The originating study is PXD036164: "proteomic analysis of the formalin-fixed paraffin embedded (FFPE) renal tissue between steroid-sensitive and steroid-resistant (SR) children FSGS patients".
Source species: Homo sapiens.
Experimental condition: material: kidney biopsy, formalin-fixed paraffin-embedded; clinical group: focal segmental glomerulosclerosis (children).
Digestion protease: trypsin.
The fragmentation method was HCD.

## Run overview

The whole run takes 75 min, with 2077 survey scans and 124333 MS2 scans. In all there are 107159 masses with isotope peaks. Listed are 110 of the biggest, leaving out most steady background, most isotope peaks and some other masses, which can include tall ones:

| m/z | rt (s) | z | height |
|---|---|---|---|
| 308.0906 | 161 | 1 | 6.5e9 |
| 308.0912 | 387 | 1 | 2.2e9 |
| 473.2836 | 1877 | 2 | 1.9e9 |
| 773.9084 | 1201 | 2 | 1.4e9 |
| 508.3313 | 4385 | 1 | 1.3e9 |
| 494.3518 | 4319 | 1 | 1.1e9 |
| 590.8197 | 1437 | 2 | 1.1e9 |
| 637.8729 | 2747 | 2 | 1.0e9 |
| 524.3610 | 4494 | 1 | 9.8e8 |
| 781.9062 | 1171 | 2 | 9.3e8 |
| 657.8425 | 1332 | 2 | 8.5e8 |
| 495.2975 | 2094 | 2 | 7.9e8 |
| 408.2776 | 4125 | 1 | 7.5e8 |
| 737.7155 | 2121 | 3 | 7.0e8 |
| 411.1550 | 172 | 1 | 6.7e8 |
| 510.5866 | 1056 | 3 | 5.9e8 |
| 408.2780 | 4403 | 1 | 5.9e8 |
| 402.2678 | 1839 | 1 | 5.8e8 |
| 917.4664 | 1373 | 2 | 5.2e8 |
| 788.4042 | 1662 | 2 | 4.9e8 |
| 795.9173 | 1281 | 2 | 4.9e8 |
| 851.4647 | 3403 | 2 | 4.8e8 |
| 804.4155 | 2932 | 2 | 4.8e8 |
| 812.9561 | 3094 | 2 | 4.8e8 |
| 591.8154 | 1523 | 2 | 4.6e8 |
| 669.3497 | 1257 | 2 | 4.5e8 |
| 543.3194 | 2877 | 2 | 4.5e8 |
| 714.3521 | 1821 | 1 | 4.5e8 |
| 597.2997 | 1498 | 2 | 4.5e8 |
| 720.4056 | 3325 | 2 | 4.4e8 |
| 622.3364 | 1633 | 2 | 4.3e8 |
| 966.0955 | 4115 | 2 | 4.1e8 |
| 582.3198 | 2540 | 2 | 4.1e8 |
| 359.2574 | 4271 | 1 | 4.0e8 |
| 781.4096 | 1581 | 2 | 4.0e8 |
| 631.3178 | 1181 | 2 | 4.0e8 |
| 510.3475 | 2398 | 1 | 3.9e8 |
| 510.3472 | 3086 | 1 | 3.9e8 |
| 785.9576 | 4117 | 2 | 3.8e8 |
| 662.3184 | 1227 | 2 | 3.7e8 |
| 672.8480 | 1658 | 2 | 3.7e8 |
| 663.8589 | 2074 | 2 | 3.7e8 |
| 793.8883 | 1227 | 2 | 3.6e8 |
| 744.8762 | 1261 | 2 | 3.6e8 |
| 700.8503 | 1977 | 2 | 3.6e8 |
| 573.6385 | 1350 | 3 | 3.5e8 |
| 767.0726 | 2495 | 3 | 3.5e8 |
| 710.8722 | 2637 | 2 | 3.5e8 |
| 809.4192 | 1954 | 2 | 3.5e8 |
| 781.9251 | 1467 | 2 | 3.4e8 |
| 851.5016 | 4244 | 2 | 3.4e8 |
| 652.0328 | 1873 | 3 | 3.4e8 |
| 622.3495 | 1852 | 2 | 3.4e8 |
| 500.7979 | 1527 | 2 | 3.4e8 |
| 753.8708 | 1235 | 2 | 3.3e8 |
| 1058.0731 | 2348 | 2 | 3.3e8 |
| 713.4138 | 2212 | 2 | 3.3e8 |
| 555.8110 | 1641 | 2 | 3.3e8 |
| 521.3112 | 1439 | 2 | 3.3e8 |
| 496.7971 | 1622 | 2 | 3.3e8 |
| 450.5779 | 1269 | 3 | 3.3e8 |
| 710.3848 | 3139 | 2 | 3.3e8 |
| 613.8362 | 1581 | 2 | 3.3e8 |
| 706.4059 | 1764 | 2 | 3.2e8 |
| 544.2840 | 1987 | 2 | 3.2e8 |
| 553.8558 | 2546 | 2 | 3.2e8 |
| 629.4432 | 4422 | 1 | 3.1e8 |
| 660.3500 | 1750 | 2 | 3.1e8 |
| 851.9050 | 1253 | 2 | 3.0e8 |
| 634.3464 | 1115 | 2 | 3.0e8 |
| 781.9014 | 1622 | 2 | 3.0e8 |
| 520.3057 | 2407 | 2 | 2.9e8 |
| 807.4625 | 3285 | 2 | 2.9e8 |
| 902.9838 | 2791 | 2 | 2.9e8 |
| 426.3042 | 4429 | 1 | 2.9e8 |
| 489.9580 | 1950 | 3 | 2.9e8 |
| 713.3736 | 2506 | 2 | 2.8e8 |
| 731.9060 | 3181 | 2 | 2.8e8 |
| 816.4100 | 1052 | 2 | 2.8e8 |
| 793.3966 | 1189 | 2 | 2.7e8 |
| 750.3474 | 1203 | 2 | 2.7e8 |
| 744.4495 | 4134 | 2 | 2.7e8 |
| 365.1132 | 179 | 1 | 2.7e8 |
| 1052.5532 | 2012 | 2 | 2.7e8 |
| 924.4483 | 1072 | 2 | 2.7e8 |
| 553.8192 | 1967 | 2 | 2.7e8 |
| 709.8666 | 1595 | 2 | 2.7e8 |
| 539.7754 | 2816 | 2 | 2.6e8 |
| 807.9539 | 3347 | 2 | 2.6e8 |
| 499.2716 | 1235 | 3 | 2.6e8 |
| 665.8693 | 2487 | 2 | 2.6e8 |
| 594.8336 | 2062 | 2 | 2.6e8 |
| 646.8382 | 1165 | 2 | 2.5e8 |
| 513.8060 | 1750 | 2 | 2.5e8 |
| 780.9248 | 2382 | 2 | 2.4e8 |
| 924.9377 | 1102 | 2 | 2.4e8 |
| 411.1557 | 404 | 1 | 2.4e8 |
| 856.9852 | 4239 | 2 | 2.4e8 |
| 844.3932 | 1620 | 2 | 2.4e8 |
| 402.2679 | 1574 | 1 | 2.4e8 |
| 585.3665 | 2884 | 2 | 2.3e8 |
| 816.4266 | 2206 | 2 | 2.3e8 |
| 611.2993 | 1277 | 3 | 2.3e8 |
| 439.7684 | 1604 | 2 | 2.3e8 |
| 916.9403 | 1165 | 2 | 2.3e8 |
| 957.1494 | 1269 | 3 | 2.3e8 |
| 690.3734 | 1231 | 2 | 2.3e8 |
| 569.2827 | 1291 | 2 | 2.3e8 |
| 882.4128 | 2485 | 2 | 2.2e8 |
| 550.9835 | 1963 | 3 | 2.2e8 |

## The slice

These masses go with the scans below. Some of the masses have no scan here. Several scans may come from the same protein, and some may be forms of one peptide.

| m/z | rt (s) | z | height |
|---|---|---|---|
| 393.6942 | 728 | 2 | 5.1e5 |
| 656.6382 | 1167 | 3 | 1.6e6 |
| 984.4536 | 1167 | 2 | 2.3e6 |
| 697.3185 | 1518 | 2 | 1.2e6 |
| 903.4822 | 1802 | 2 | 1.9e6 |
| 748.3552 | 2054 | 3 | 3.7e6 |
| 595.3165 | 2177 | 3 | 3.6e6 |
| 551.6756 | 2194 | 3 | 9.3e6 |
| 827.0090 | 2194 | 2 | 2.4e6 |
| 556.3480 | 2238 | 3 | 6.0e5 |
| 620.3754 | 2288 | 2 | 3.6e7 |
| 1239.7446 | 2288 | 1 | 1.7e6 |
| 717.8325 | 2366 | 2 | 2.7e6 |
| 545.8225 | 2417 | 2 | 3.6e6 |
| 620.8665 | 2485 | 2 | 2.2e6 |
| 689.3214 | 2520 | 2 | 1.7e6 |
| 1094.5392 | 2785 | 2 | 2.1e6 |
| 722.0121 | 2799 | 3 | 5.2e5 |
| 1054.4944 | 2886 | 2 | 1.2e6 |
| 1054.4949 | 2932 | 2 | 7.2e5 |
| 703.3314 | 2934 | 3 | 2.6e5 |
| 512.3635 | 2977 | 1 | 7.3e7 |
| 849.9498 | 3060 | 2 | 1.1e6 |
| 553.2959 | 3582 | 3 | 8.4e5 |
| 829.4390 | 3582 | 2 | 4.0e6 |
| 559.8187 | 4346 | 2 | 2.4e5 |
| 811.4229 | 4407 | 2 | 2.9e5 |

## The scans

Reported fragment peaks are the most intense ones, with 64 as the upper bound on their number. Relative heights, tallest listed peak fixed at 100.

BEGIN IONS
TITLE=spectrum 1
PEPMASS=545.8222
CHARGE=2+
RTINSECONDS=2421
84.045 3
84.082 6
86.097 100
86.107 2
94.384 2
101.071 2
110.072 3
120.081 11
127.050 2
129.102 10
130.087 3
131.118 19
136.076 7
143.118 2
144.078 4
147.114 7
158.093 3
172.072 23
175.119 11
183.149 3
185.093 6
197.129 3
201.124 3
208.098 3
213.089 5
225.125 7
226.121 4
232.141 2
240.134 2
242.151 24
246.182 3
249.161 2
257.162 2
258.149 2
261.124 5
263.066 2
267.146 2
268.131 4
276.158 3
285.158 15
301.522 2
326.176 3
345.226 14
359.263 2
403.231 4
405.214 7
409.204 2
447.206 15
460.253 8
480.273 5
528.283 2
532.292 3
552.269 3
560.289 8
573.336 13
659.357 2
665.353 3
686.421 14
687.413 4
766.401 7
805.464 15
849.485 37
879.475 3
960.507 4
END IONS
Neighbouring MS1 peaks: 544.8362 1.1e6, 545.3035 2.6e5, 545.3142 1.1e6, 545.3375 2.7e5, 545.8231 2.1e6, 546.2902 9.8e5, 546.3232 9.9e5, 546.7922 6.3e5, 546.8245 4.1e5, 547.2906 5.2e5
Annotation: 175.12 [y1 +R]; 232.14 [y2 +G]; 345.23 [y3 +L]; 460.25 [y4 +D]; 573.34 [y5 +I]; 686.42 [y6 +L]; 849.49 [y7 +Y]; 242.15 [b2 +LQ]; 405.21 [b3 +Y]; 158.09 [y1-NH3]; 480.27 [y8-H2O++]; 225.13 [b2-NH3]; 84.05 [imm(Q-NH3)]; 86.10 [imm(L/I)]; 101.07 [imm(Q)]; 136.08 [imm(Y)]
Sequences that fit:
* LQYLIDLGR (confidence 0.99)
Protein: Large ribosomal subunit protein uL15m (MRPL15, Q9P015)

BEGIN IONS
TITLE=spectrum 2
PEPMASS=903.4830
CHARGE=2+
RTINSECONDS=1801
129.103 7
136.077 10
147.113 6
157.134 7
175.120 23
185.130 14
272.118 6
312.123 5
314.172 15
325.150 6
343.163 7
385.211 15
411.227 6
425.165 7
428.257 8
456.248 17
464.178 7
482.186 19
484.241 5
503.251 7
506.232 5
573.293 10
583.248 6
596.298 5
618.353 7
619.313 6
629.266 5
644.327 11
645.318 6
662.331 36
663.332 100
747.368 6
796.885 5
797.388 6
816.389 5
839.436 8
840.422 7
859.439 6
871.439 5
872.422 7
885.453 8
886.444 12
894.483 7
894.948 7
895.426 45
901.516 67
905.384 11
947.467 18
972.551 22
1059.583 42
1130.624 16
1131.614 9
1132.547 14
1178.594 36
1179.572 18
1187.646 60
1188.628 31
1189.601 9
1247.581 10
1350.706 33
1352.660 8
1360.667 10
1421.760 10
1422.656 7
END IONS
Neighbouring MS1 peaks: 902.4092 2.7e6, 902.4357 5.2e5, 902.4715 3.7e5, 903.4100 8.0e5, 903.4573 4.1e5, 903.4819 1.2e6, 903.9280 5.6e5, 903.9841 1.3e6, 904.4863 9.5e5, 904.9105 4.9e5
Annotation: 175.12 [y1 +R]; 618.35 [y6]; 901.52 [y9 +PSV]; 972.55 [y10 +A]; 1059.58 [y11 +S]; 1130.62 [y12 +A]; 1187.65 [y13 +G]; 1350.71 [y14 +Y]; 1421.76 [y15 +A]; 185.13 [b2 +AL]; 314.17 [b3 +Q(deam)]; 385.21 [b4 +A]; 456.25 [b5 +A]; 619.31 [b6 +Y]; 747.37 [b8 +GA]; 859.44 [y18-NH3++]; 816.39 [b9-H2O]; 157.13 [a2]; 894.48 [precursor-H2O++]; 343.16 [SAPS internal]; 136.08 [imm(Y)]
Sequences that fit:
* ALQ(deam)AAYGASAPSVTSAALR (confidence 0.99)
Protein: Aflatoxin B1 aldehyde reductase member 2 (AKR7A2, O43488)

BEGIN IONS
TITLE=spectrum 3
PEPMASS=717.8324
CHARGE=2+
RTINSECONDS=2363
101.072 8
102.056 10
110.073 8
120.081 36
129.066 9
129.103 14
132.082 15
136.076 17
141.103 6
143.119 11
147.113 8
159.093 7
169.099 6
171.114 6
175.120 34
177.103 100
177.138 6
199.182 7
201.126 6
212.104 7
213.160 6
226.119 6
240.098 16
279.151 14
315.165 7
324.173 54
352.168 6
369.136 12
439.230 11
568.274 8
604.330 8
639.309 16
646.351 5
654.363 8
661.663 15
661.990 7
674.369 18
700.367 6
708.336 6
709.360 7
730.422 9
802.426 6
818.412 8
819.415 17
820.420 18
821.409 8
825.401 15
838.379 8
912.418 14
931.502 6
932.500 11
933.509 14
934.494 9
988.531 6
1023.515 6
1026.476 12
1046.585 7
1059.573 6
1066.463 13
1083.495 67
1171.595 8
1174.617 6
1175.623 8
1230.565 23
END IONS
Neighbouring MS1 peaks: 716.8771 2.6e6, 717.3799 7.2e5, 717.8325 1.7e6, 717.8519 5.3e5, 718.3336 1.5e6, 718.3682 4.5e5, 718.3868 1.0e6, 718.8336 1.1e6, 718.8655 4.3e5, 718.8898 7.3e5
Annotation: 175.12 [y1 +R]; 439.23 [y3 +TY]; 568.27 [y4 +E]; 639.31 [y5 +A]; 825.40 [y6 +W]; 912.42 [y7 +S]; 1026.48 [y8 +N]; 1083.50 [y9 +G]; 1230.57 [y10 +F]; 352.17 [b2 +(cam)-FF]; 1066.46 [y9-NH3]; 177.10 [a1]; 324.17 [a2]; 102.06 [imm(E)]; 120.08 [imm(F)]; 136.08 [imm(Y)]; 159.09 [imm(W)]
Sequences that fit:
* (cam)-FFGNSWAETYR (confidence 0.80)
* something unlisted (confidence 0.20)
Protein: Aflatoxin B1 aldehyde reductase member 2 (AKR7A2, O43488), if the peptide is right

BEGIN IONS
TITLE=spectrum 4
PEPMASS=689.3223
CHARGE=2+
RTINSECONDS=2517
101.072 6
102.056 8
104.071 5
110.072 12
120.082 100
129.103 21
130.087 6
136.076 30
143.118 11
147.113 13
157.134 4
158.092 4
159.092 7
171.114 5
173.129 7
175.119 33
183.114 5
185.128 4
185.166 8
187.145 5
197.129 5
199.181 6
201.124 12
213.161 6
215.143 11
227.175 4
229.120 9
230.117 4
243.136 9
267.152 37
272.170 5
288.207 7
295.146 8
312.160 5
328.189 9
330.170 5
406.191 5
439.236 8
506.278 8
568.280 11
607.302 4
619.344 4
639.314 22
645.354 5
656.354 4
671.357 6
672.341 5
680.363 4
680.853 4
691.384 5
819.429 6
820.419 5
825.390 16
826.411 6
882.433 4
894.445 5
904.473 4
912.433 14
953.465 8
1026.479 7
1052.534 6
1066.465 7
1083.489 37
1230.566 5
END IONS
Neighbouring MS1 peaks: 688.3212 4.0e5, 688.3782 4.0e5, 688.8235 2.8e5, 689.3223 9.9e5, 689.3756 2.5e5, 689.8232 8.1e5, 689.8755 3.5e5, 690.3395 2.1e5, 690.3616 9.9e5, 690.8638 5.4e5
Annotation: 175.12 [y1 +R]; 439.24 [y3 +TY]; 568.28 [y4 +E]; 639.31 [y5 +A]; 825.39 [y6 +W]; 912.43 [y7 +S]; 1026.48 [y8 +N]; 1083.49 [y9 +G]; 1230.57 [y10 +F]; 295.15 [b2 +FF]; 158.09 [y1-NH3]; 1066.47 [y9-NH3]; 267.15 [a2]; 102.06 [imm(E)]; 120.08 [imm(F)]; 136.08 [imm(Y)]; 159.09 [imm(W)]
Sequences that fit:
* FFGNSWAETYR (confidence 0.99)
Protein: Aflatoxin B1 aldehyde reductase member 2 (AKR7A2, O43488)

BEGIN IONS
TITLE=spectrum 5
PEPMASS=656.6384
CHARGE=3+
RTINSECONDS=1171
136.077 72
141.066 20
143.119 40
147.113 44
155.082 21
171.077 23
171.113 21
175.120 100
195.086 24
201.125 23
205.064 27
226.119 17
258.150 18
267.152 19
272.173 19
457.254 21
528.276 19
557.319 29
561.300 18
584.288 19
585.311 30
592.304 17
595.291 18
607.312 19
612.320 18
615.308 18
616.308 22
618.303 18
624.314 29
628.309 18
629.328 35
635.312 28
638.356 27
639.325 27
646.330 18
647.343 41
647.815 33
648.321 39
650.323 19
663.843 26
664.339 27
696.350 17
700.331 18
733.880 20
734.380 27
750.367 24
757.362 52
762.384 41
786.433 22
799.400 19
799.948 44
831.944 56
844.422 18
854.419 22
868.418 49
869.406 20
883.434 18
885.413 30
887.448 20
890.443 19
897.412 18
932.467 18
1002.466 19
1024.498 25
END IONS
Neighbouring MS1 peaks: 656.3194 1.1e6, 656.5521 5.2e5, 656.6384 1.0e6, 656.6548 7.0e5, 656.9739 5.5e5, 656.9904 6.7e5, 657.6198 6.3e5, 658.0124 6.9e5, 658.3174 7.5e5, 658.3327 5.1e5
Annotation: 175.12 [y1 +R]; 457.25 [y4 +GPQ]; 585.31 [y6 +GA]; 700.33 [y7 +D]; 757.36 [y8 +G]; 885.41 [y10 +GA]; 267.15 [a2]
Sequences that fit:
* FFEAAAGSGSSAGAGDGAGPQR (confidence 0.90)
Protein: Uncharacterized protein MISP3 (MISP3, Q96FF7)

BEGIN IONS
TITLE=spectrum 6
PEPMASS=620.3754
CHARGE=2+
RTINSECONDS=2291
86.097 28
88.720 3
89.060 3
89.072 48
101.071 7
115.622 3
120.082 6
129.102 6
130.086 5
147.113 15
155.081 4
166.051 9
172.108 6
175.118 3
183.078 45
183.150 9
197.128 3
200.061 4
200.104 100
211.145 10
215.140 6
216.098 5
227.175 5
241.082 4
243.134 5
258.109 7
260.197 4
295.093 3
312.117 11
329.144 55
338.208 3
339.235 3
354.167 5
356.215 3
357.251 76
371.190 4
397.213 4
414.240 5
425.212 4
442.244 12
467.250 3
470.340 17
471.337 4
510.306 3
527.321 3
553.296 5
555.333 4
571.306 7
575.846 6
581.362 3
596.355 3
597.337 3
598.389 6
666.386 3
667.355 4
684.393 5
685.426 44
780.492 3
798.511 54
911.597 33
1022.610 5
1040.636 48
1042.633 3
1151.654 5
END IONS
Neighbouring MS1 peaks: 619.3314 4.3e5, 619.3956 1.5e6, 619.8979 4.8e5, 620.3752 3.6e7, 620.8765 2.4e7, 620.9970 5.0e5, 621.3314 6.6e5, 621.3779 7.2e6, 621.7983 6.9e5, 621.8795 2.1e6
Annotation: 147.11 [y1 +K]; 260.20 [y2 +I]; 357.25 [y3 +P]; 470.34 [y4 +L]; 598.39 [y5 +Q]; 685.43 [y6 +S]; 798.51 [y7 +L]; 911.60 [y8 +I]; 1040.64 [y9 +E]; 200.10 [b2 +AQ]; 329.14 [b3 +E]; 129.10 [y1-H2O]; 130.09 [y1-NH3]; 581.36 [y5-NH3]; 780.49 [y7-H2O]; 1022.61 [y9-H2O]; 1151.65 [y10-NH3]; 575.85 [y10-H2O++]; 183.08 [b2-NH3]; 312.12 [b3-NH3]; 425.21 [b4-NH3]; 172.11 [a2]; 183.15 [LP-CO internal]; 211.15 [LP internal]; 215.14 [EI-CO internal]; 216.10 [SQ internal]; 227.18 [IL internal]; 243.13 [EI internal]; 258.11 [QE internal]; 371.19 [QEI internal]; 86.10 [imm(L/I)]; 101.07 [imm(Q)]
Sequences that fit:
* AQEILSQLPIK (confidence 0.99)
Protein: Glutaredoxin-1 (GLRX, P35754)

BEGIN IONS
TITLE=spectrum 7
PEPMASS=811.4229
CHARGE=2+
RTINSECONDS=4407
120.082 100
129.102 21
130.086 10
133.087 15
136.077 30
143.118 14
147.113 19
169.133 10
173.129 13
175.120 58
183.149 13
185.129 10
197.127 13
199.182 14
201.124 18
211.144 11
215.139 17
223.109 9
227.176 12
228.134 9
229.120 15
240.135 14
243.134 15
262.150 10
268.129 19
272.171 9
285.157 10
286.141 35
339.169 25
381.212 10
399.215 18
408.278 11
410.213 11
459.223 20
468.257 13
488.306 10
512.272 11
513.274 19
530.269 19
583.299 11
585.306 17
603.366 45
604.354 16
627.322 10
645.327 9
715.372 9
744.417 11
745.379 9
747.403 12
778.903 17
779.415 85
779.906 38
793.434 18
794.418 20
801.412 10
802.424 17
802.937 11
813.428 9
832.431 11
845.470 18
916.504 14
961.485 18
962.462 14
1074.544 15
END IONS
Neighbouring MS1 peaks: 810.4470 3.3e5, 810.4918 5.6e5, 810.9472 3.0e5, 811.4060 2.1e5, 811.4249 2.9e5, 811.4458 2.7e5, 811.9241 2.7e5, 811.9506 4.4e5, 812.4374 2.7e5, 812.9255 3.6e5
Annotation: 175.12 [y1 +R]; 603.37 [y5]; 832.43 [y7 +ND]; 961.49 [y8 +E]; 1074.54 [y9 +L]; 243.13 [b2 +(fo)-TI]; 459.22 [b4-H2O]; 530.27 [b5-H2O]; 215.14 [a2]; 802.42 [precursor-H2O++]; 120.08 [imm(F)]
Sequences that fit:
* (fo)-TIFSALENDPLFAR (confidence 0.30)
* TIFS(fo)ALENDPLFAR (confidence 0.05)
* something unlisted (confidence 0.65)
Protein: Peroxisomal acyl-coenzyme A oxidase 3 (ACOX3, O15254), if the peptide is right

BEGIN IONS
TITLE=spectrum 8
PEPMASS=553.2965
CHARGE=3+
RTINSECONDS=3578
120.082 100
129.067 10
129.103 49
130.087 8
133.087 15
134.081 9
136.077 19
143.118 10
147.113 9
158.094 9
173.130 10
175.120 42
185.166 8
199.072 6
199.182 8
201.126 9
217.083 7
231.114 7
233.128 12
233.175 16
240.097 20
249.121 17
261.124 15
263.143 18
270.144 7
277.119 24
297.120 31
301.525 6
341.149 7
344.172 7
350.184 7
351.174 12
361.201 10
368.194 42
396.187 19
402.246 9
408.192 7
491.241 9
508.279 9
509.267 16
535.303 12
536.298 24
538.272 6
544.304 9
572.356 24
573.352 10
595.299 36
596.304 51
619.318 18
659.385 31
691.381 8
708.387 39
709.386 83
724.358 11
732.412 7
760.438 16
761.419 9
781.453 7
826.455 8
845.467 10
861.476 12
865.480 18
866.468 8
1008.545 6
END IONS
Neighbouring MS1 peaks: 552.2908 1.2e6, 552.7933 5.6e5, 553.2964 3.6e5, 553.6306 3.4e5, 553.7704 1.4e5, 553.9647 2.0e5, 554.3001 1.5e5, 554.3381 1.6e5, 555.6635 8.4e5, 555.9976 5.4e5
Annotation: 175.12 [y1 +R]; 402.25 [y3 +QV]; 572.36 [y5 +GI]; 659.39 [y6 +S]; 760.44 [y7 +T]; 861.48 [y8 +T]; 1008.55 [y9 +F]; 691.38 [y12++ +IPY]; 277.12 [b2 +FE]; 158.09 [y1-NH3]; 249.12 [a2]; 408.19 [PYF internal]; 120.08 [imm(F)]; 136.08 [imm(Y)]
Sequences that fit:
* FEIPYFTTSGIQVR (confidence 0.99)
Protein: AP-1 complex subunit mu-1 (AP1M1, Q9BXS5)

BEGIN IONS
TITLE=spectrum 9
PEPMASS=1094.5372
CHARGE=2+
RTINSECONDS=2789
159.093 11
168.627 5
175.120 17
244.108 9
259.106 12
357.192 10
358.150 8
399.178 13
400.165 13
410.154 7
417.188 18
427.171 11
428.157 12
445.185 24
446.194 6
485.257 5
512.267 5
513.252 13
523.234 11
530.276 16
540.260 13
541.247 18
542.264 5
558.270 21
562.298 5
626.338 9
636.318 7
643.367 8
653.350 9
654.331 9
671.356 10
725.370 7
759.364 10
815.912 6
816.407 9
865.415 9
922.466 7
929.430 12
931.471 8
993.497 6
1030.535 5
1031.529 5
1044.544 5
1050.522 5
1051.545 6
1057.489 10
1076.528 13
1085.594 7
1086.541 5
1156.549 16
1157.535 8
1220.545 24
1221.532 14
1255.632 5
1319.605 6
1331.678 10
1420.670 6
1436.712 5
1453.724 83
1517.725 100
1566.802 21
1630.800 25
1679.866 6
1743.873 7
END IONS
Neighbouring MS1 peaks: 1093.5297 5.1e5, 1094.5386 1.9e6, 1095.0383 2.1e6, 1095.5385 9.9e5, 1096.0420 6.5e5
Annotation: 175.12 [y1 +R]; 562.30 [y5]; 725.37 [y6 +Y]; 929.43 [y8 +GM(ox)]; 1057.49 [y9 +Q]; 1220.55 [y10 +Y]; 1319.61 [y11 +V]; 1420.67 [y12 +T]; 1517.73 [y13 +P]; 759.36 [y13++]; 1630.80 [y14 +L]; 815.91 [y14++]; 1743.87 [y15 +I]; 259.11 [b3 +SNG]; 445.19 [b4 +W]; 558.27 [b5 +I]; 671.36 [b6 +L]; 1156.55 [y10-CH4SO]; 1453.72 [y13-CH4SO]; 1566.80 [y14-CH4SO]; 427.17 [b4-H2O]; 428.16 [b4-NH3]; 540.26 [b5-H2O]; 541.25 [b5-NH3]; 653.35 [b6-H2O]; 654.33 [b6-NH3]; 417.19 [a4]; 530.28 [a5]; 244.11 [GW internal]; 357.19 [GWI internal]; 159.09 [imm(W)]; 816.41 [y14++ isotope]
Sequences that fit:
* SNGWILPTVYQGM(ox)YNATTR (confidence 0.99)
Protein: Aflatoxin B1 aldehyde reductase member 2 (AKR7A2, O43488)

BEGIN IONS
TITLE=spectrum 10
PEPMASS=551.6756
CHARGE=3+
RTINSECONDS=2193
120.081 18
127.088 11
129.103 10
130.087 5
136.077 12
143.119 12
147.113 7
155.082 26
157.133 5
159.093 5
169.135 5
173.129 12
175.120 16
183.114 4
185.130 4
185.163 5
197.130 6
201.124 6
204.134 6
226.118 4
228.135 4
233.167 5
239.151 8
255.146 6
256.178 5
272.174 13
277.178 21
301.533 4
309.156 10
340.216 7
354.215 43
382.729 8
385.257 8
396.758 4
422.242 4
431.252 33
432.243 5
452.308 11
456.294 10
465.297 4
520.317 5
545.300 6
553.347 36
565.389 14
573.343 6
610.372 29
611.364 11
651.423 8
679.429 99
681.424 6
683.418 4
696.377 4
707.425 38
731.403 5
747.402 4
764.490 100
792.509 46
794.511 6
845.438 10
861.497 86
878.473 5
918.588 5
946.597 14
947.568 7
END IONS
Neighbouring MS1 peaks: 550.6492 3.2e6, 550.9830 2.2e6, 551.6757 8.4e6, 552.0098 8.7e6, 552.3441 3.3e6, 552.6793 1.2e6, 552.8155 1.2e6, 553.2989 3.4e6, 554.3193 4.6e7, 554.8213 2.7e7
Annotation: 175.12 [y1 +R]; 272.17 [y2 +P]; 385.26 [y3 +L]; 456.29 [y4 +A]; 553.35 [y5 +P]; 277.18 [y5++]; 610.37 [y6 +G]; 707.43 [y7 +P]; 354.22 [y7++]; 382.73 [y8++ +G]; 861.50 [y9 +P]; 431.25 [y9++]; 256.18 [b2 +VR]; 565.39 [b5 +PVL]; 679.43 [b6 +N]; 340.22 [b6++]; 792.51 [b7 +L]; 396.76 [b7++]; 946.60 [b9 +PG]; 255.15 [y2-NH3]; 239.15 [b2-NH3]; 918.59 [a9]; 127.09 [PG-CO internal]; 155.08 [PG internal]; 157.13 [AL-CO internal]; 169.14 [PV-CO internal]; 185.13 [AL internal]; 197.13 [PV internal]; 226.12 [GPA internal]; 228.14 [LN internal]; 309.16 [PGPG internal]
Sequences that fit:
* VRPVLNLPGPGPALPR (confidence 0.99)
Protein: Uncharacterized protein MISP3 (MISP3, Q96FF7)

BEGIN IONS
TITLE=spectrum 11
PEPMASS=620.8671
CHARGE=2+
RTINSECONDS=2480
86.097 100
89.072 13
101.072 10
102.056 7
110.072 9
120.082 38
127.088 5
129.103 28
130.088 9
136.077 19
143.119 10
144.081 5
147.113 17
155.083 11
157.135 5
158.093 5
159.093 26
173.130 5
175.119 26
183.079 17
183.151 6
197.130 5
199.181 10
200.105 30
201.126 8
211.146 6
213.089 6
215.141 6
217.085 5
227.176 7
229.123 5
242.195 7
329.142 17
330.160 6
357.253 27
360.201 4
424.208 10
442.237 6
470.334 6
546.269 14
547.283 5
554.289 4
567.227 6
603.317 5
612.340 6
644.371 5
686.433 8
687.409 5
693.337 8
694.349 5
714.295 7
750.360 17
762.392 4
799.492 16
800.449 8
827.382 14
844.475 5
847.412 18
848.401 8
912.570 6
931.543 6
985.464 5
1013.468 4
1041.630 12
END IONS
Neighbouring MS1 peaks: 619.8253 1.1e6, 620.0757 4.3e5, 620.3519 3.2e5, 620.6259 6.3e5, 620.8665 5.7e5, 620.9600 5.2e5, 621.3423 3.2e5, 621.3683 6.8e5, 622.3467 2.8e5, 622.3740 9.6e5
Relative to scan 6, this peptide measures about 0.98 Da heavier. Recurring here: that scan's b2, b3, y1, y3 and y4. Moved by the same mass: scan 6's y7 to 799.49, y8 to 912.57, y9 to 1041.63.
Annotation: 147.11 [y1 +K]; 357.25 [y3 +PI]; 470.33 [y4 +L]; 799.49 [y7 +LSQ(deam)]; 912.57 [y8 +I]; 1041.63 [y9 +E]; 200.11 [b2 +AQ]; 329.14 [b3 +E]; 442.24 [b4 +I]; 129.10 [y1-H2O]; 130.09 [y1-NH3]; 183.08 [b2-NH3]; 612.34 [precursor-NH3++]; 86.10 [imm(L/I)]; 101.07 [imm(Q)]; 102.06 [imm(E)]
Sequences that fit:
* AQEILSQ(deam)LPIK (confidence 0.95)
Protein: Glutaredoxin-1 (GLRX, P35754)

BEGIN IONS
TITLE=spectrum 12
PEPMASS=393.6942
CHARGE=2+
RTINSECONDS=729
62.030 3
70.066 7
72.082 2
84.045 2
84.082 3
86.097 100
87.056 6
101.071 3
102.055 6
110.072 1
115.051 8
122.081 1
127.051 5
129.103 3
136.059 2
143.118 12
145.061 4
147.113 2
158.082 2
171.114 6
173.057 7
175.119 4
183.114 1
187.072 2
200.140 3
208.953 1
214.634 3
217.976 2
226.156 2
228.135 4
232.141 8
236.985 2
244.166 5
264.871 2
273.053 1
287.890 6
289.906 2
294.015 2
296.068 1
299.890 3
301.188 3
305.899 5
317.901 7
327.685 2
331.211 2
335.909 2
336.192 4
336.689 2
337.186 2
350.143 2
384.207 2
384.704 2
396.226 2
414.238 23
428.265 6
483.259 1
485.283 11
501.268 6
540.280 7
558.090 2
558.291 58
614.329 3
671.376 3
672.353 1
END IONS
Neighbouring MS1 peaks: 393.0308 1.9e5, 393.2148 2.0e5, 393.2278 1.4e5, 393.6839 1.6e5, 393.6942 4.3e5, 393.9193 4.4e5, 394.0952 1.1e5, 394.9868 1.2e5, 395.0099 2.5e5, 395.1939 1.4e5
Annotation: 175.12 [y1 +R]; 232.14 [y2 +G]; 331.21 [y3 +V]; 614.33 [y6 +PGE]; 173.06 [b2 +GD]; 145.06 [a2]; 70.07 [imm(P)]; 72.08 [imm(V)]; 84.05 [imm(E-H2O)]; 102.06 [imm(E)]
Sequences that fit:
* GDPGEVGR (confidence 0.35)
* something unlisted (confidence 0.65)
Protein: Collagen alpha-2(IX) chain (COL9A2, Q14055), if the peptide is right

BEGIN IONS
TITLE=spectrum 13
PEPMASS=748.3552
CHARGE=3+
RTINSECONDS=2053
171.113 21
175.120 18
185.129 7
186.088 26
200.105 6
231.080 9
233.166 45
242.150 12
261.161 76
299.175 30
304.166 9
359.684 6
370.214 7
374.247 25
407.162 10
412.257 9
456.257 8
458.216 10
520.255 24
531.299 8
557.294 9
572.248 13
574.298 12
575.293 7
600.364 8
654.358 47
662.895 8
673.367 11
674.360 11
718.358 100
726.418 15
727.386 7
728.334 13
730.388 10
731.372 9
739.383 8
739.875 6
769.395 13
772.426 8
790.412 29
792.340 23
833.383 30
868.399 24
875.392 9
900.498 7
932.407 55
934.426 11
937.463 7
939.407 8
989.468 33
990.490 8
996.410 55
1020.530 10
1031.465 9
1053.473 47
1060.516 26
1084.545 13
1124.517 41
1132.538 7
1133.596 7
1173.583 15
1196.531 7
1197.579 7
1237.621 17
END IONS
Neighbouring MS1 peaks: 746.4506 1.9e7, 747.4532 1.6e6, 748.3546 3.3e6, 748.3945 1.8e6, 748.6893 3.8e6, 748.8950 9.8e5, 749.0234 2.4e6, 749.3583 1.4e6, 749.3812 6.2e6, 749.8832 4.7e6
Annotation: 175.12 [y1 +R]; 996.41 [y8]; 1196.53 [y10 +TV]; 171.11 [b2 +VA]; 242.15 [b3 +A]; 370.21 [b4 +Q]; 574.30 [b6 +GF]; 673.37 [b7 +V]; 772.43 [b8 +V]; 900.50 [b10 +GA]
Sequences that fit:
* VAAQGFVVGAM(ox)TVGM(diox)GYSMYR (confidence 0.20)
* VAAQGFVVGAM(ox)TVGMGYSM(diox)YR (confidence 0.20)
* something unlisted (confidence 0.60)
Protein: HIG1 domain family member 1A, mitochondrial (HIGD1A, Q9Y241), if the peptide is right

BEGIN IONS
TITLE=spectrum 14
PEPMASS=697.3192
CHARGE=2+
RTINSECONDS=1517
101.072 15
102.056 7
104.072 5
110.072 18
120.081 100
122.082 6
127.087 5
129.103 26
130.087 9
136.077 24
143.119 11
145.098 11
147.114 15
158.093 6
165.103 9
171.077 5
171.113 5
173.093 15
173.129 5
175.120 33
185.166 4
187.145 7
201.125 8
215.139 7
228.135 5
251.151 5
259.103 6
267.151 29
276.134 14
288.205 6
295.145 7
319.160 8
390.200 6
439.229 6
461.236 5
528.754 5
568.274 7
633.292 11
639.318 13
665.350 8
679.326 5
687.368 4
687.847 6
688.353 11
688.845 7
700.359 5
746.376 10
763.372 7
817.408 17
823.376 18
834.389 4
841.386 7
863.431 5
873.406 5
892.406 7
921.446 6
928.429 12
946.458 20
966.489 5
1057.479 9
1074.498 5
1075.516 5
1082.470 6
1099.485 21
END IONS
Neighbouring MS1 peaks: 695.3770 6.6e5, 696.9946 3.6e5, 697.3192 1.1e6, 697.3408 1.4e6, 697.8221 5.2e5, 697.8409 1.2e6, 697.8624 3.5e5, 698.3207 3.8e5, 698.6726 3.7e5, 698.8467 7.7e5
Compared with scan 4, this peptide measures about 15.99 Da heavier. The peaks in common include scan 4's b2, y1, y3, y4 and y5. Shifted by that mass: that scan's y6 to 841.39, y9 to 1099.49.
Annotation: 175.12 [y1 +R]; 439.23 [y3 +TY]; 568.27 [y4 +E]; 639.32 [y5 +A]; 841.39 [y6 +W(ox)]; 1099.49 [y9 +GNS]; 295.15 [b2 +FF]; 158.09 [y1-NH3]; 823.38 [y6-H2O]; 267.15 [a2]; 259.10 [GNS internal]; 102.06 [imm(E)]; 120.08 [imm(F)]; 136.08 [imm(Y)]
Sequences that fit:
* FFGNSW(ox)AETYR (confidence 0.90)
Protein: Aflatoxin B1 aldehyde reductase member 2 (AKR7A2, O43488)

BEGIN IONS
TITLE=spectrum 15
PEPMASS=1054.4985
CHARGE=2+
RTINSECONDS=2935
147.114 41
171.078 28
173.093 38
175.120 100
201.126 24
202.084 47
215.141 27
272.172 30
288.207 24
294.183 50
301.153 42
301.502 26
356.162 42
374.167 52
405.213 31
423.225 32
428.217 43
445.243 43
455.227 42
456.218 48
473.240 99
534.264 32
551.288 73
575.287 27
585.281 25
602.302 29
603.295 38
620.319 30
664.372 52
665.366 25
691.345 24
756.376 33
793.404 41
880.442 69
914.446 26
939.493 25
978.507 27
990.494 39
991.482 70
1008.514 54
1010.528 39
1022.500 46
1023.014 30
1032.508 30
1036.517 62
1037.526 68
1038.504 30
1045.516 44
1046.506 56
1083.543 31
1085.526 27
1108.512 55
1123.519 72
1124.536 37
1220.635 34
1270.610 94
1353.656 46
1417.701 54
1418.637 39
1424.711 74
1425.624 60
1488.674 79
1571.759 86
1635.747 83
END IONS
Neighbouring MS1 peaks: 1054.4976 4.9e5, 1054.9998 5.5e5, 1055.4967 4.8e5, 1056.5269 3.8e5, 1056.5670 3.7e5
Annotation: 147.11 [y1 +K]; 294.18 [y2 +F]; 423.23 [y3 +E]; 551.29 [y4 +Q]; 664.37 [y5 +I]; 793.40 [y6 +Q(deam)]; 880.44 [y7 +S]; 1008.51 [y8 +Q]; 1123.52 [y9 +D]; 1270.61 [y10 +F]; 1488.67 [y12 +AM(ox)]; 1635.75 [y13 +F]; 173.09 [b2 +AT]; 374.17 [b4 +SN]; 473.24 [b5 +V]; 620.32 [b6 +F]; 691.35 [b7 +A]; 405.21 [y3-H2O]; 534.26 [y4-NH3]; 990.49 [y8-H2O]; 991.48 [y8-NH3]; 356.16 [b4-H2O]; 455.23 [b5-H2O]; 456.22 [b5-NH3]; 602.30 [b6-H2O]; 445.24 [a5]; 1022.50 [precursor-CH4SO++]; 202.08 [SN internal]; 301.15 [SNV internal]
Sequences that fit:
* ATSNVFAM(ox)FDQSQ(deam)IQEFK (confidence 0.95)
Protein: Myosin regulatory light chain 12A (MYL12A, P19105) (or a close relative)

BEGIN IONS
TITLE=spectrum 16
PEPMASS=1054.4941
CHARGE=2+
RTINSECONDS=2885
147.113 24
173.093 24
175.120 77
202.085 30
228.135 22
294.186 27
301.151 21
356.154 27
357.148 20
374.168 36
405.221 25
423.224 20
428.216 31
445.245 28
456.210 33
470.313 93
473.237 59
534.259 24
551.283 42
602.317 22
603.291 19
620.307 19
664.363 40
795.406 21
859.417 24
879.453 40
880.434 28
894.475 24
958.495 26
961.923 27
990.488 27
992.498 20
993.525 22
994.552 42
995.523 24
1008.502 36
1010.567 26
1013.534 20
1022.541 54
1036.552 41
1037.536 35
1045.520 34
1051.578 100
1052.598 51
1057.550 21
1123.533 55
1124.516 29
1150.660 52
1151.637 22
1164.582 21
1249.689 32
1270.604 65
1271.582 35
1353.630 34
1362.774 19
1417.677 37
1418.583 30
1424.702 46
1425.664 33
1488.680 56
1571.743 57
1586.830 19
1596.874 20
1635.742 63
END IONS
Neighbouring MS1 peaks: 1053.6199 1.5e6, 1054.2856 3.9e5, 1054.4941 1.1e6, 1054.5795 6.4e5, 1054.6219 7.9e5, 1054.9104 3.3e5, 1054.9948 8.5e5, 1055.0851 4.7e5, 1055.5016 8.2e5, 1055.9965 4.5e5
The same precursor as scan 15. A modification may sit on another residue here, which would move the fragments between the two sites. The peaks in common include scan 15's y3, y4, y5, y8, y9, y10, y12 and y13.
Annotation: 147.11 [y1 +K]; 294.19 [y2 +F]; 423.22 [y3 +E]; 551.28 [y4 +Q]; 664.36 [y5 +I]; 879.45 [y7 +SQ]; 1008.50 [y8 +Q(deam)]; 1123.53 [y9 +D]; 1270.60 [y10 +F]; 1488.68 [y12 +AM(ox)]; 1635.74 [y13 +F]; 173.09 [b2 +AT]; 374.17 [b4 +SN]; 473.24 [b5 +V]; 620.31 [b6 +F]; 405.22 [y3-H2O]; 534.26 [y4-NH3]; 990.49 [y8-H2O]; 1353.63 [y11-CH4SO]; 1571.74 [y13-CH4SO]; 356.15 [b4-H2O]; 456.21 [b5-NH3]; 445.25 [a5]; 301.15 [SNV internal]
Sequences that fit:
* ATSNVFAM(ox)FDQ(deam)SQIQEFK (confidence 0.80)
* ATSNVFAM(ox)FDQSQ(deam)IQEFK (confidence 0.15)
Protein: Myosin regulatory light chain 12A (MYL12A, P19105) (or a close relative)

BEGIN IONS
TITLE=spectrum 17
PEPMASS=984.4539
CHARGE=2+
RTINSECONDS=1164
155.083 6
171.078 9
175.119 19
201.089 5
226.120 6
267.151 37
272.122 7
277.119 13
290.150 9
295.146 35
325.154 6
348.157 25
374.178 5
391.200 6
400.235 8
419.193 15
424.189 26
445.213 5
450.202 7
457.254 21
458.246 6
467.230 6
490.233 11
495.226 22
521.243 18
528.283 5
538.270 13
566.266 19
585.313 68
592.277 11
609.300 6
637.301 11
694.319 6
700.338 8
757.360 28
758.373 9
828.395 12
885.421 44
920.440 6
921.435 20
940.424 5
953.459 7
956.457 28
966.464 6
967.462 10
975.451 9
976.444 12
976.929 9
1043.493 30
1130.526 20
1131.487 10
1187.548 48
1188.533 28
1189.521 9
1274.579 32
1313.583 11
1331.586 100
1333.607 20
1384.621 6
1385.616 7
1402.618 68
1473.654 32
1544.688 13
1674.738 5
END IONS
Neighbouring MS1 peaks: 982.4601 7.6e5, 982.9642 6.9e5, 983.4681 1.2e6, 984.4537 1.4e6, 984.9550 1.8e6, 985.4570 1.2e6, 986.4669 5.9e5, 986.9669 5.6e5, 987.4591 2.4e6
Same neutral mass as scan 5, at another charge and at about the same time. Recurring here: scan 5's y1, y4, y6, y7, y8 and y10.
Annotation: 175.12 [y1 +R]; 400.24 [y3 +PQ]; 457.25 [y4 +G]; 528.28 [y5 +A]; 585.31 [y6 +G]; 700.34 [y7 +D]; 757.36 [y8 +G]; 828.40 [y9 +A]; 885.42 [y10 +G]; 956.46 [y11 +A]; 1043.49 [y12 +S]; 1130.53 [y13 +S]; 1187.55 [y14 +G]; 1274.58 [y15 +S]; 1331.59 [y16 +G]; 1402.62 [y17 +A]; 1473.65 [y18 +A]; 1544.69 [y19 +A]; 295.15 [b2 +FF]; 424.19 [b3 +E]; 495.23 [b4 +A]; 566.27 [b5 +A]; 637.30 [b6 +A]; 694.32 [b7 +G]; 1313.58 [y16-H2O]; 1384.62 [y17-H2O]; 1385.62 [y17-NH3]; 267.15 [a2]; 467.23 [a4]; 538.27 [a5]; 975.45 [precursor-H2O++]; 155.08 [GP internal]; 201.09 [EA internal]; 226.12 [PQ internal]; 277.12 [FE internal]; 348.16 [FEA internal]; 419.19 [FEAA internal]
Sequences that fit:
* FFEAAAGSGSSAGAGDGAGPQR (confidence 0.99)
Protein: Uncharacterized protein MISP3 (MISP3, Q96FF7)

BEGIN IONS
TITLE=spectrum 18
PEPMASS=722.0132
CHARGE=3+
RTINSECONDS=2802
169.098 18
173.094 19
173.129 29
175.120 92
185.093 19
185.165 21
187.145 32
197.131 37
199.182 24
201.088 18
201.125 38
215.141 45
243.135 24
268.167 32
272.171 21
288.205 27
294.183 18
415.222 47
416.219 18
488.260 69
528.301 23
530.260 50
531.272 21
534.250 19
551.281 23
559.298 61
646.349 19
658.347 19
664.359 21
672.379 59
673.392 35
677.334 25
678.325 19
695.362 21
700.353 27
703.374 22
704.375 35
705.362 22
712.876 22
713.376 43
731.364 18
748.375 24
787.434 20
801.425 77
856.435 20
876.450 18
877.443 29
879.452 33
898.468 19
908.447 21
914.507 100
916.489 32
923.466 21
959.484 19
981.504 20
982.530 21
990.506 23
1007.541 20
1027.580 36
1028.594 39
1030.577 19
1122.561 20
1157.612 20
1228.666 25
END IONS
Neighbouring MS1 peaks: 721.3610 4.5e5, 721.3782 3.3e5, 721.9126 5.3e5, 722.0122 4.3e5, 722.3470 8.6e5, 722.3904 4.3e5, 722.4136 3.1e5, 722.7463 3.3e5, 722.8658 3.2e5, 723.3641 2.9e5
Annotation: 294.18 [y2 +FK]; 551.28 [y4 +QE]; 664.36 [y5 +I]; 879.45 [y7 +SQ]; 1007.54 [y8 +Q]; 1122.56 [y9 +D]; 530.26 [b5]; 677.33 [b6 +F]; 748.38 [b7 +A]; 534.25 [y4-NH3]; 646.35 [y5-H2O]; 990.51 [y8-NH3]
Sequences that fit:
* (cam)-ATSNVFAM(ox)FDQSQIQEFK (confidence 0.25)
* something unlisted (confidence 0.75)
Protein: Myosin regulatory light chain 12A (MYL12A, P19105) (or a close relative), if the peptide is right

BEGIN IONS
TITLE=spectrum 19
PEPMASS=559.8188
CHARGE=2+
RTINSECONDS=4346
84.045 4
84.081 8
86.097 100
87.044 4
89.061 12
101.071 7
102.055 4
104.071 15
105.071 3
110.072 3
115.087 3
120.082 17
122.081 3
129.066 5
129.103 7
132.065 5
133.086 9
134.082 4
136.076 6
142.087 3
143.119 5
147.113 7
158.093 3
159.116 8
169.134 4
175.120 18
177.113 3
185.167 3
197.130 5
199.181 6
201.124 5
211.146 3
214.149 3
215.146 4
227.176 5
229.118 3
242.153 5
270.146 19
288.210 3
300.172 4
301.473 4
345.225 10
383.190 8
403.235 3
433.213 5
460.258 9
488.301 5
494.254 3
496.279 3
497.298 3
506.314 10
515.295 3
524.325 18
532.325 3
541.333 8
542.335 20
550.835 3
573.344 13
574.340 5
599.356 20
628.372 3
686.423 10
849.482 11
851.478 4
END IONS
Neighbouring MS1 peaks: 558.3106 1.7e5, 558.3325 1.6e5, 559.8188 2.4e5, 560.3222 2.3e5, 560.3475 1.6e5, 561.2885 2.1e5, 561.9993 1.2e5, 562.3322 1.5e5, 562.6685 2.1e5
Against scan 1, this peptide measures about 27.99 Da heavier. The peaks in common include scan 1's y1, y3, y4, y5, y6 and y7. Moved by the same mass: that scan's b2 to 270.15, b3 to 433.21.
Annotation: 175.12 [y1 +R]; 345.23 [y3 +LG]; 460.26 [y4 +D]; 573.34 [y5 +I]; 686.42 [y6 +L]; 849.48 [y7 +Y]; 142.09 [b1 +(fo)-L]; 270.15 [b2 +Q]; 433.21 [b3 +Y]; 158.09 [y1-NH3]; 242.15 [a2]; 199.18 [LI-CO internal]; 201.12 [ID-CO internal]; 227.18 [LI internal]; 229.12 [ID internal]; 84.05 [imm(Q-NH3)]; 86.10 [imm(L/I)]; 101.07 [imm(Q)]; 136.08 [imm(Y)]
Sequences that fit:
* (fo)-LQYLIDLGR (confidence 0.90)
Protein: Large ribosomal subunit protein uL15m (MRPL15, Q9P015)

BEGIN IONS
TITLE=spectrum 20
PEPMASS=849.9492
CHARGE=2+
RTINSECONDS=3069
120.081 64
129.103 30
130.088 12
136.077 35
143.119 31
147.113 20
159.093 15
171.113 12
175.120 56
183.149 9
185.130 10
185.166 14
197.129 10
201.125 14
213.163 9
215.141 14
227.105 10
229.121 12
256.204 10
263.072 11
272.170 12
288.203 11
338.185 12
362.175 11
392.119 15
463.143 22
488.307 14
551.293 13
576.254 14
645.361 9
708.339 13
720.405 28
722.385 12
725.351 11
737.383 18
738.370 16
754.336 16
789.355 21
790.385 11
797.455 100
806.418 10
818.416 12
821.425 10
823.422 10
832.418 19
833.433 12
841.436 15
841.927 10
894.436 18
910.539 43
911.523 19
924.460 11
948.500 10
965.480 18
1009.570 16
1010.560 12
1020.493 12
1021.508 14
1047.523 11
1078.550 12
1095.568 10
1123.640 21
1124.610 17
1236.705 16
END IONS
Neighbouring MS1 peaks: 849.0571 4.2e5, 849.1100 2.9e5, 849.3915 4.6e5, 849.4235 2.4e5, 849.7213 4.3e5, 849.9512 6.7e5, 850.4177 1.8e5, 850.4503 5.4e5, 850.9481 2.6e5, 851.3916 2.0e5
Annotation: 175.12 [y1 +R]; 797.46 [y7]; 910.54 [y8 +L]; 1123.64 [y10 +NV]; 263.07 [b2 +DM(ox)]; 392.12 [b3 +E]; 463.14 [b4 +A]; 789.36 [b7 +LNV]; 725.35 [b7-CH4SO]; 841.44 [precursor-NH3++]
Sequences that fit:
* DM(ox)EALNVLPPDVLTR (confidence 0.70)
* something unlisted (confidence 0.30)
Protein: Cysteine--tRNA ligase, cytoplasmic (CARS1, P49589), if the peptide is right

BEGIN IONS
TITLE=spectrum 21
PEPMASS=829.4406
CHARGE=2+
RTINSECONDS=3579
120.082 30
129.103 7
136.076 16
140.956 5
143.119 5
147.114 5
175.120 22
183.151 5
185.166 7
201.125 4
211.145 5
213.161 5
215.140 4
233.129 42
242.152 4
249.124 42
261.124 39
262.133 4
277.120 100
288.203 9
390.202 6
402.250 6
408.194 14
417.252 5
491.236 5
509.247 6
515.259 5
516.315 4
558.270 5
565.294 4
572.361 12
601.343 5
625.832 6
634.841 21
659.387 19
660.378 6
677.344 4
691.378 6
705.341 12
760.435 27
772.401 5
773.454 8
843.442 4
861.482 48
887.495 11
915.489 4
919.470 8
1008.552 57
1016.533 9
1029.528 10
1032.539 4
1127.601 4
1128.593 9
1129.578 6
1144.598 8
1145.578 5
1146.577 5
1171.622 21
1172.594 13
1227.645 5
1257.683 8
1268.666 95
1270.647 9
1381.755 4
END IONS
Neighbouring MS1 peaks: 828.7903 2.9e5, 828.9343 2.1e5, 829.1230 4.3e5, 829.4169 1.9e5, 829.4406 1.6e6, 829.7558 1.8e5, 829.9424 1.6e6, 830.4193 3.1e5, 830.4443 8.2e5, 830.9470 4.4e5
Same neutral mass as scan 8, in a different charge state and at about the same time. Shared peaks include scan 8's y1, y3, y5, y6, y7, y8, y9 and y12++.
Annotation: 175.12 [y1 +R]; 402.25 [y3 +QV]; 572.36 [y5 +GI]; 659.39 [y6 +S]; 760.44 [y7 +T]; 861.48 [y8 +T]; 1008.55 [y9 +F]; 1171.62 [y10 +Y]; 1268.67 [y11 +P]; 634.84 [y11++]; 1381.76 [y12 +I]; 691.38 [y12++]; 277.12 [b2 +FE]; 390.20 [b3 +I]; 625.83 [y11-H2O++]; 249.12 [a2]; 183.15 [IP-CO internal]; 211.15 [IP internal]; 233.13 [PY-CO internal]; 242.15 [IQ internal]; 261.12 [PY internal]; 408.19 [PYF internal]; 120.08 [imm(F)]; 136.08 [imm(Y)]
Sequences that fit:
* FEIPYFTTSGIQVR (confidence 0.99)
Protein: AP-1 complex subunit mu-1 (AP1M1, Q9BXS5)

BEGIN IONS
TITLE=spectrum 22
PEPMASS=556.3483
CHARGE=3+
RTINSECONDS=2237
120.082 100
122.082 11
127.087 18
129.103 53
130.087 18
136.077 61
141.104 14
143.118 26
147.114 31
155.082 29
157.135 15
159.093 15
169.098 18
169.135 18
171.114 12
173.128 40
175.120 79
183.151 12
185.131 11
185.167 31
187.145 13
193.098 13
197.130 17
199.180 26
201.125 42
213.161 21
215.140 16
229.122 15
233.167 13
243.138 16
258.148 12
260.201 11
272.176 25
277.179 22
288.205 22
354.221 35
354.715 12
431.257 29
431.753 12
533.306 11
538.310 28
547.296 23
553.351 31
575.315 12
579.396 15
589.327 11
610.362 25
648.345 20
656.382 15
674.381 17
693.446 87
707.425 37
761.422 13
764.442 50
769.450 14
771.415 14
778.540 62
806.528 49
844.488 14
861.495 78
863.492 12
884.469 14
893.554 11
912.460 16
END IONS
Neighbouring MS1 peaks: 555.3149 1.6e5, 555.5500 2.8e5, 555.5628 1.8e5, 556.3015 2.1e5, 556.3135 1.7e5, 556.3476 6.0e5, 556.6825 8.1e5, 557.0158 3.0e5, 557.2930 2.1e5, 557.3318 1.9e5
Compared with scan 10, the neutral mass is about 14.02 Da heavier. Shared peaks include that scan's y2, y5, y5++, y6, y7, y7++, y9 and y9++. Shifted by that mass: scan 10's b5 to 579.40, b6 to 693.45, b7 to 806.53.
Annotation: 175.12 [y1 +R]; 272.18 [y2 +P]; 553.35 [y5 +PAL]; 277.18 [y5++]; 610.36 [y6 +G]; 707.43 [y7 +P]; 354.22 [y7++]; 764.44 [y8 +G]; 861.50 [y9 +P]; 431.26 [y9++]; 579.40 [b5]; 693.45 [b6 +N]; 806.53 [b7 +L]; 844.49 [y9-NH3]; 127.09 [b2-NH3++]; 778.54 [a7]
Sequences that fit:
* VR(me)PVLNLPGPGPALPR (confidence 0.80)
* something unlisted (confidence 0.20)
Protein: Uncharacterized protein MISP3 (MISP3, Q96FF7), if the peptide is right

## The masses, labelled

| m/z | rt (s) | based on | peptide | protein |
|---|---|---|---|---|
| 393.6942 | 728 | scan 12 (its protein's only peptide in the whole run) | GDPGEVGR (only a guess) | COL9A2, if the peptide is right (rests on one peptide) |
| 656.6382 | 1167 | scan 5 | FFEAAAGSGSSAGAGDGAGPQR | MISP3 |
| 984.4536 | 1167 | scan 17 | FFEAAAGSGSSAGAGDGAGPQR | MISP3 |
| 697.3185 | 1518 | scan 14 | FFGNSW(ox)AETYR | AKR7A2 |
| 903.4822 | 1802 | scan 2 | ALQ(deam)AAYGASAPSVTSAALR | AKR7A2 |
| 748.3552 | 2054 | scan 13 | VAAQGFVVGAM(ox)TVGM(diox)GYSMYR (only a guess) | HIGD1A, if the peptide is right |
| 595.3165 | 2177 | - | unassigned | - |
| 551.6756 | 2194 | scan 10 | VRPVLNLPGPGPALPR | MISP3 |
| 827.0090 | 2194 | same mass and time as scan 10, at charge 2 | VRPVLNLPGPGPALPR | MISP3 |
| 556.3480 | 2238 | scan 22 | VR(me)PVLNLPGPGPALPR (uncertain) | MISP3, if the peptide is right |
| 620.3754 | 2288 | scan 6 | AQEILSQLPIK | GLRX |
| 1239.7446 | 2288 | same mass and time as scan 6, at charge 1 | AQEILSQLPIK | GLRX |
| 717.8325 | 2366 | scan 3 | (cam)-FFGNSWAETYR (uncertain) | AKR7A2, if the peptide is right |
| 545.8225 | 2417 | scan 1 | LQYLIDLGR | MRPL15 |
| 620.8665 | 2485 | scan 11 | AQEILSQ(deam)LPIK | GLRX |
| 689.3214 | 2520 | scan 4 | FFGNSWAETYR | AKR7A2 |
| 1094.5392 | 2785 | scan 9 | SNGWILPTVYQGM(ox)YNATTR | AKR7A2 |
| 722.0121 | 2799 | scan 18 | (cam)-ATSNVFAM(ox)FDQSQIQEFK (only a guess) | MYL12A (or a close relative), if the peptide is right |
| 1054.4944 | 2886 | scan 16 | ATSNVFAM(ox)FDQ(deam)SQIQEFK (site uncertain) | MYL12A (or a close relative) |
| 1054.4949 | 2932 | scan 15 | ATSNVFAM(ox)FDQSQ(deam)IQEFK | MYL12A (or a close relative) |
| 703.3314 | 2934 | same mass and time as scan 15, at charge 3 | ATSNVFAM(ox)FDQSQ(deam)IQEFK | MYL12A (or a close relative) |
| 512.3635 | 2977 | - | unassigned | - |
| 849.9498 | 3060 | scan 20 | DM(ox)EALNVLPPDVLTR (uncertain) | CARS1, if the peptide is right |
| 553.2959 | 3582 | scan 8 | FEIPYFTTSGIQVR | AP1M1 |
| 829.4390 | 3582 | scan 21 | FEIPYFTTSGIQVR | AP1M1 |
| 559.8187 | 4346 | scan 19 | (fo)-LQYLIDLGR | MRPL15 |
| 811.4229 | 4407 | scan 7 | (fo)-TIFSALENDPLFAR (only a guess) | ACOX3, if the peptide is right |

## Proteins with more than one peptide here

- Scans 2, 4, 9 and 14: 3 peptides of Aflatoxin B1 aldehyde reductase member 2 (AKR7A2, O43488). These scans cover residues 187-205, 251-261 and 279-297 of its 359 residues. Scan 3 may belong here too.
- Scans 5, 10 and 17: 2 peptides of Uncharacterized protein MISP3 (MISP3, Q96FF7). These scans cover residues 39-54 and 102-123 of its 219 residues. Scan 22 may belong here too.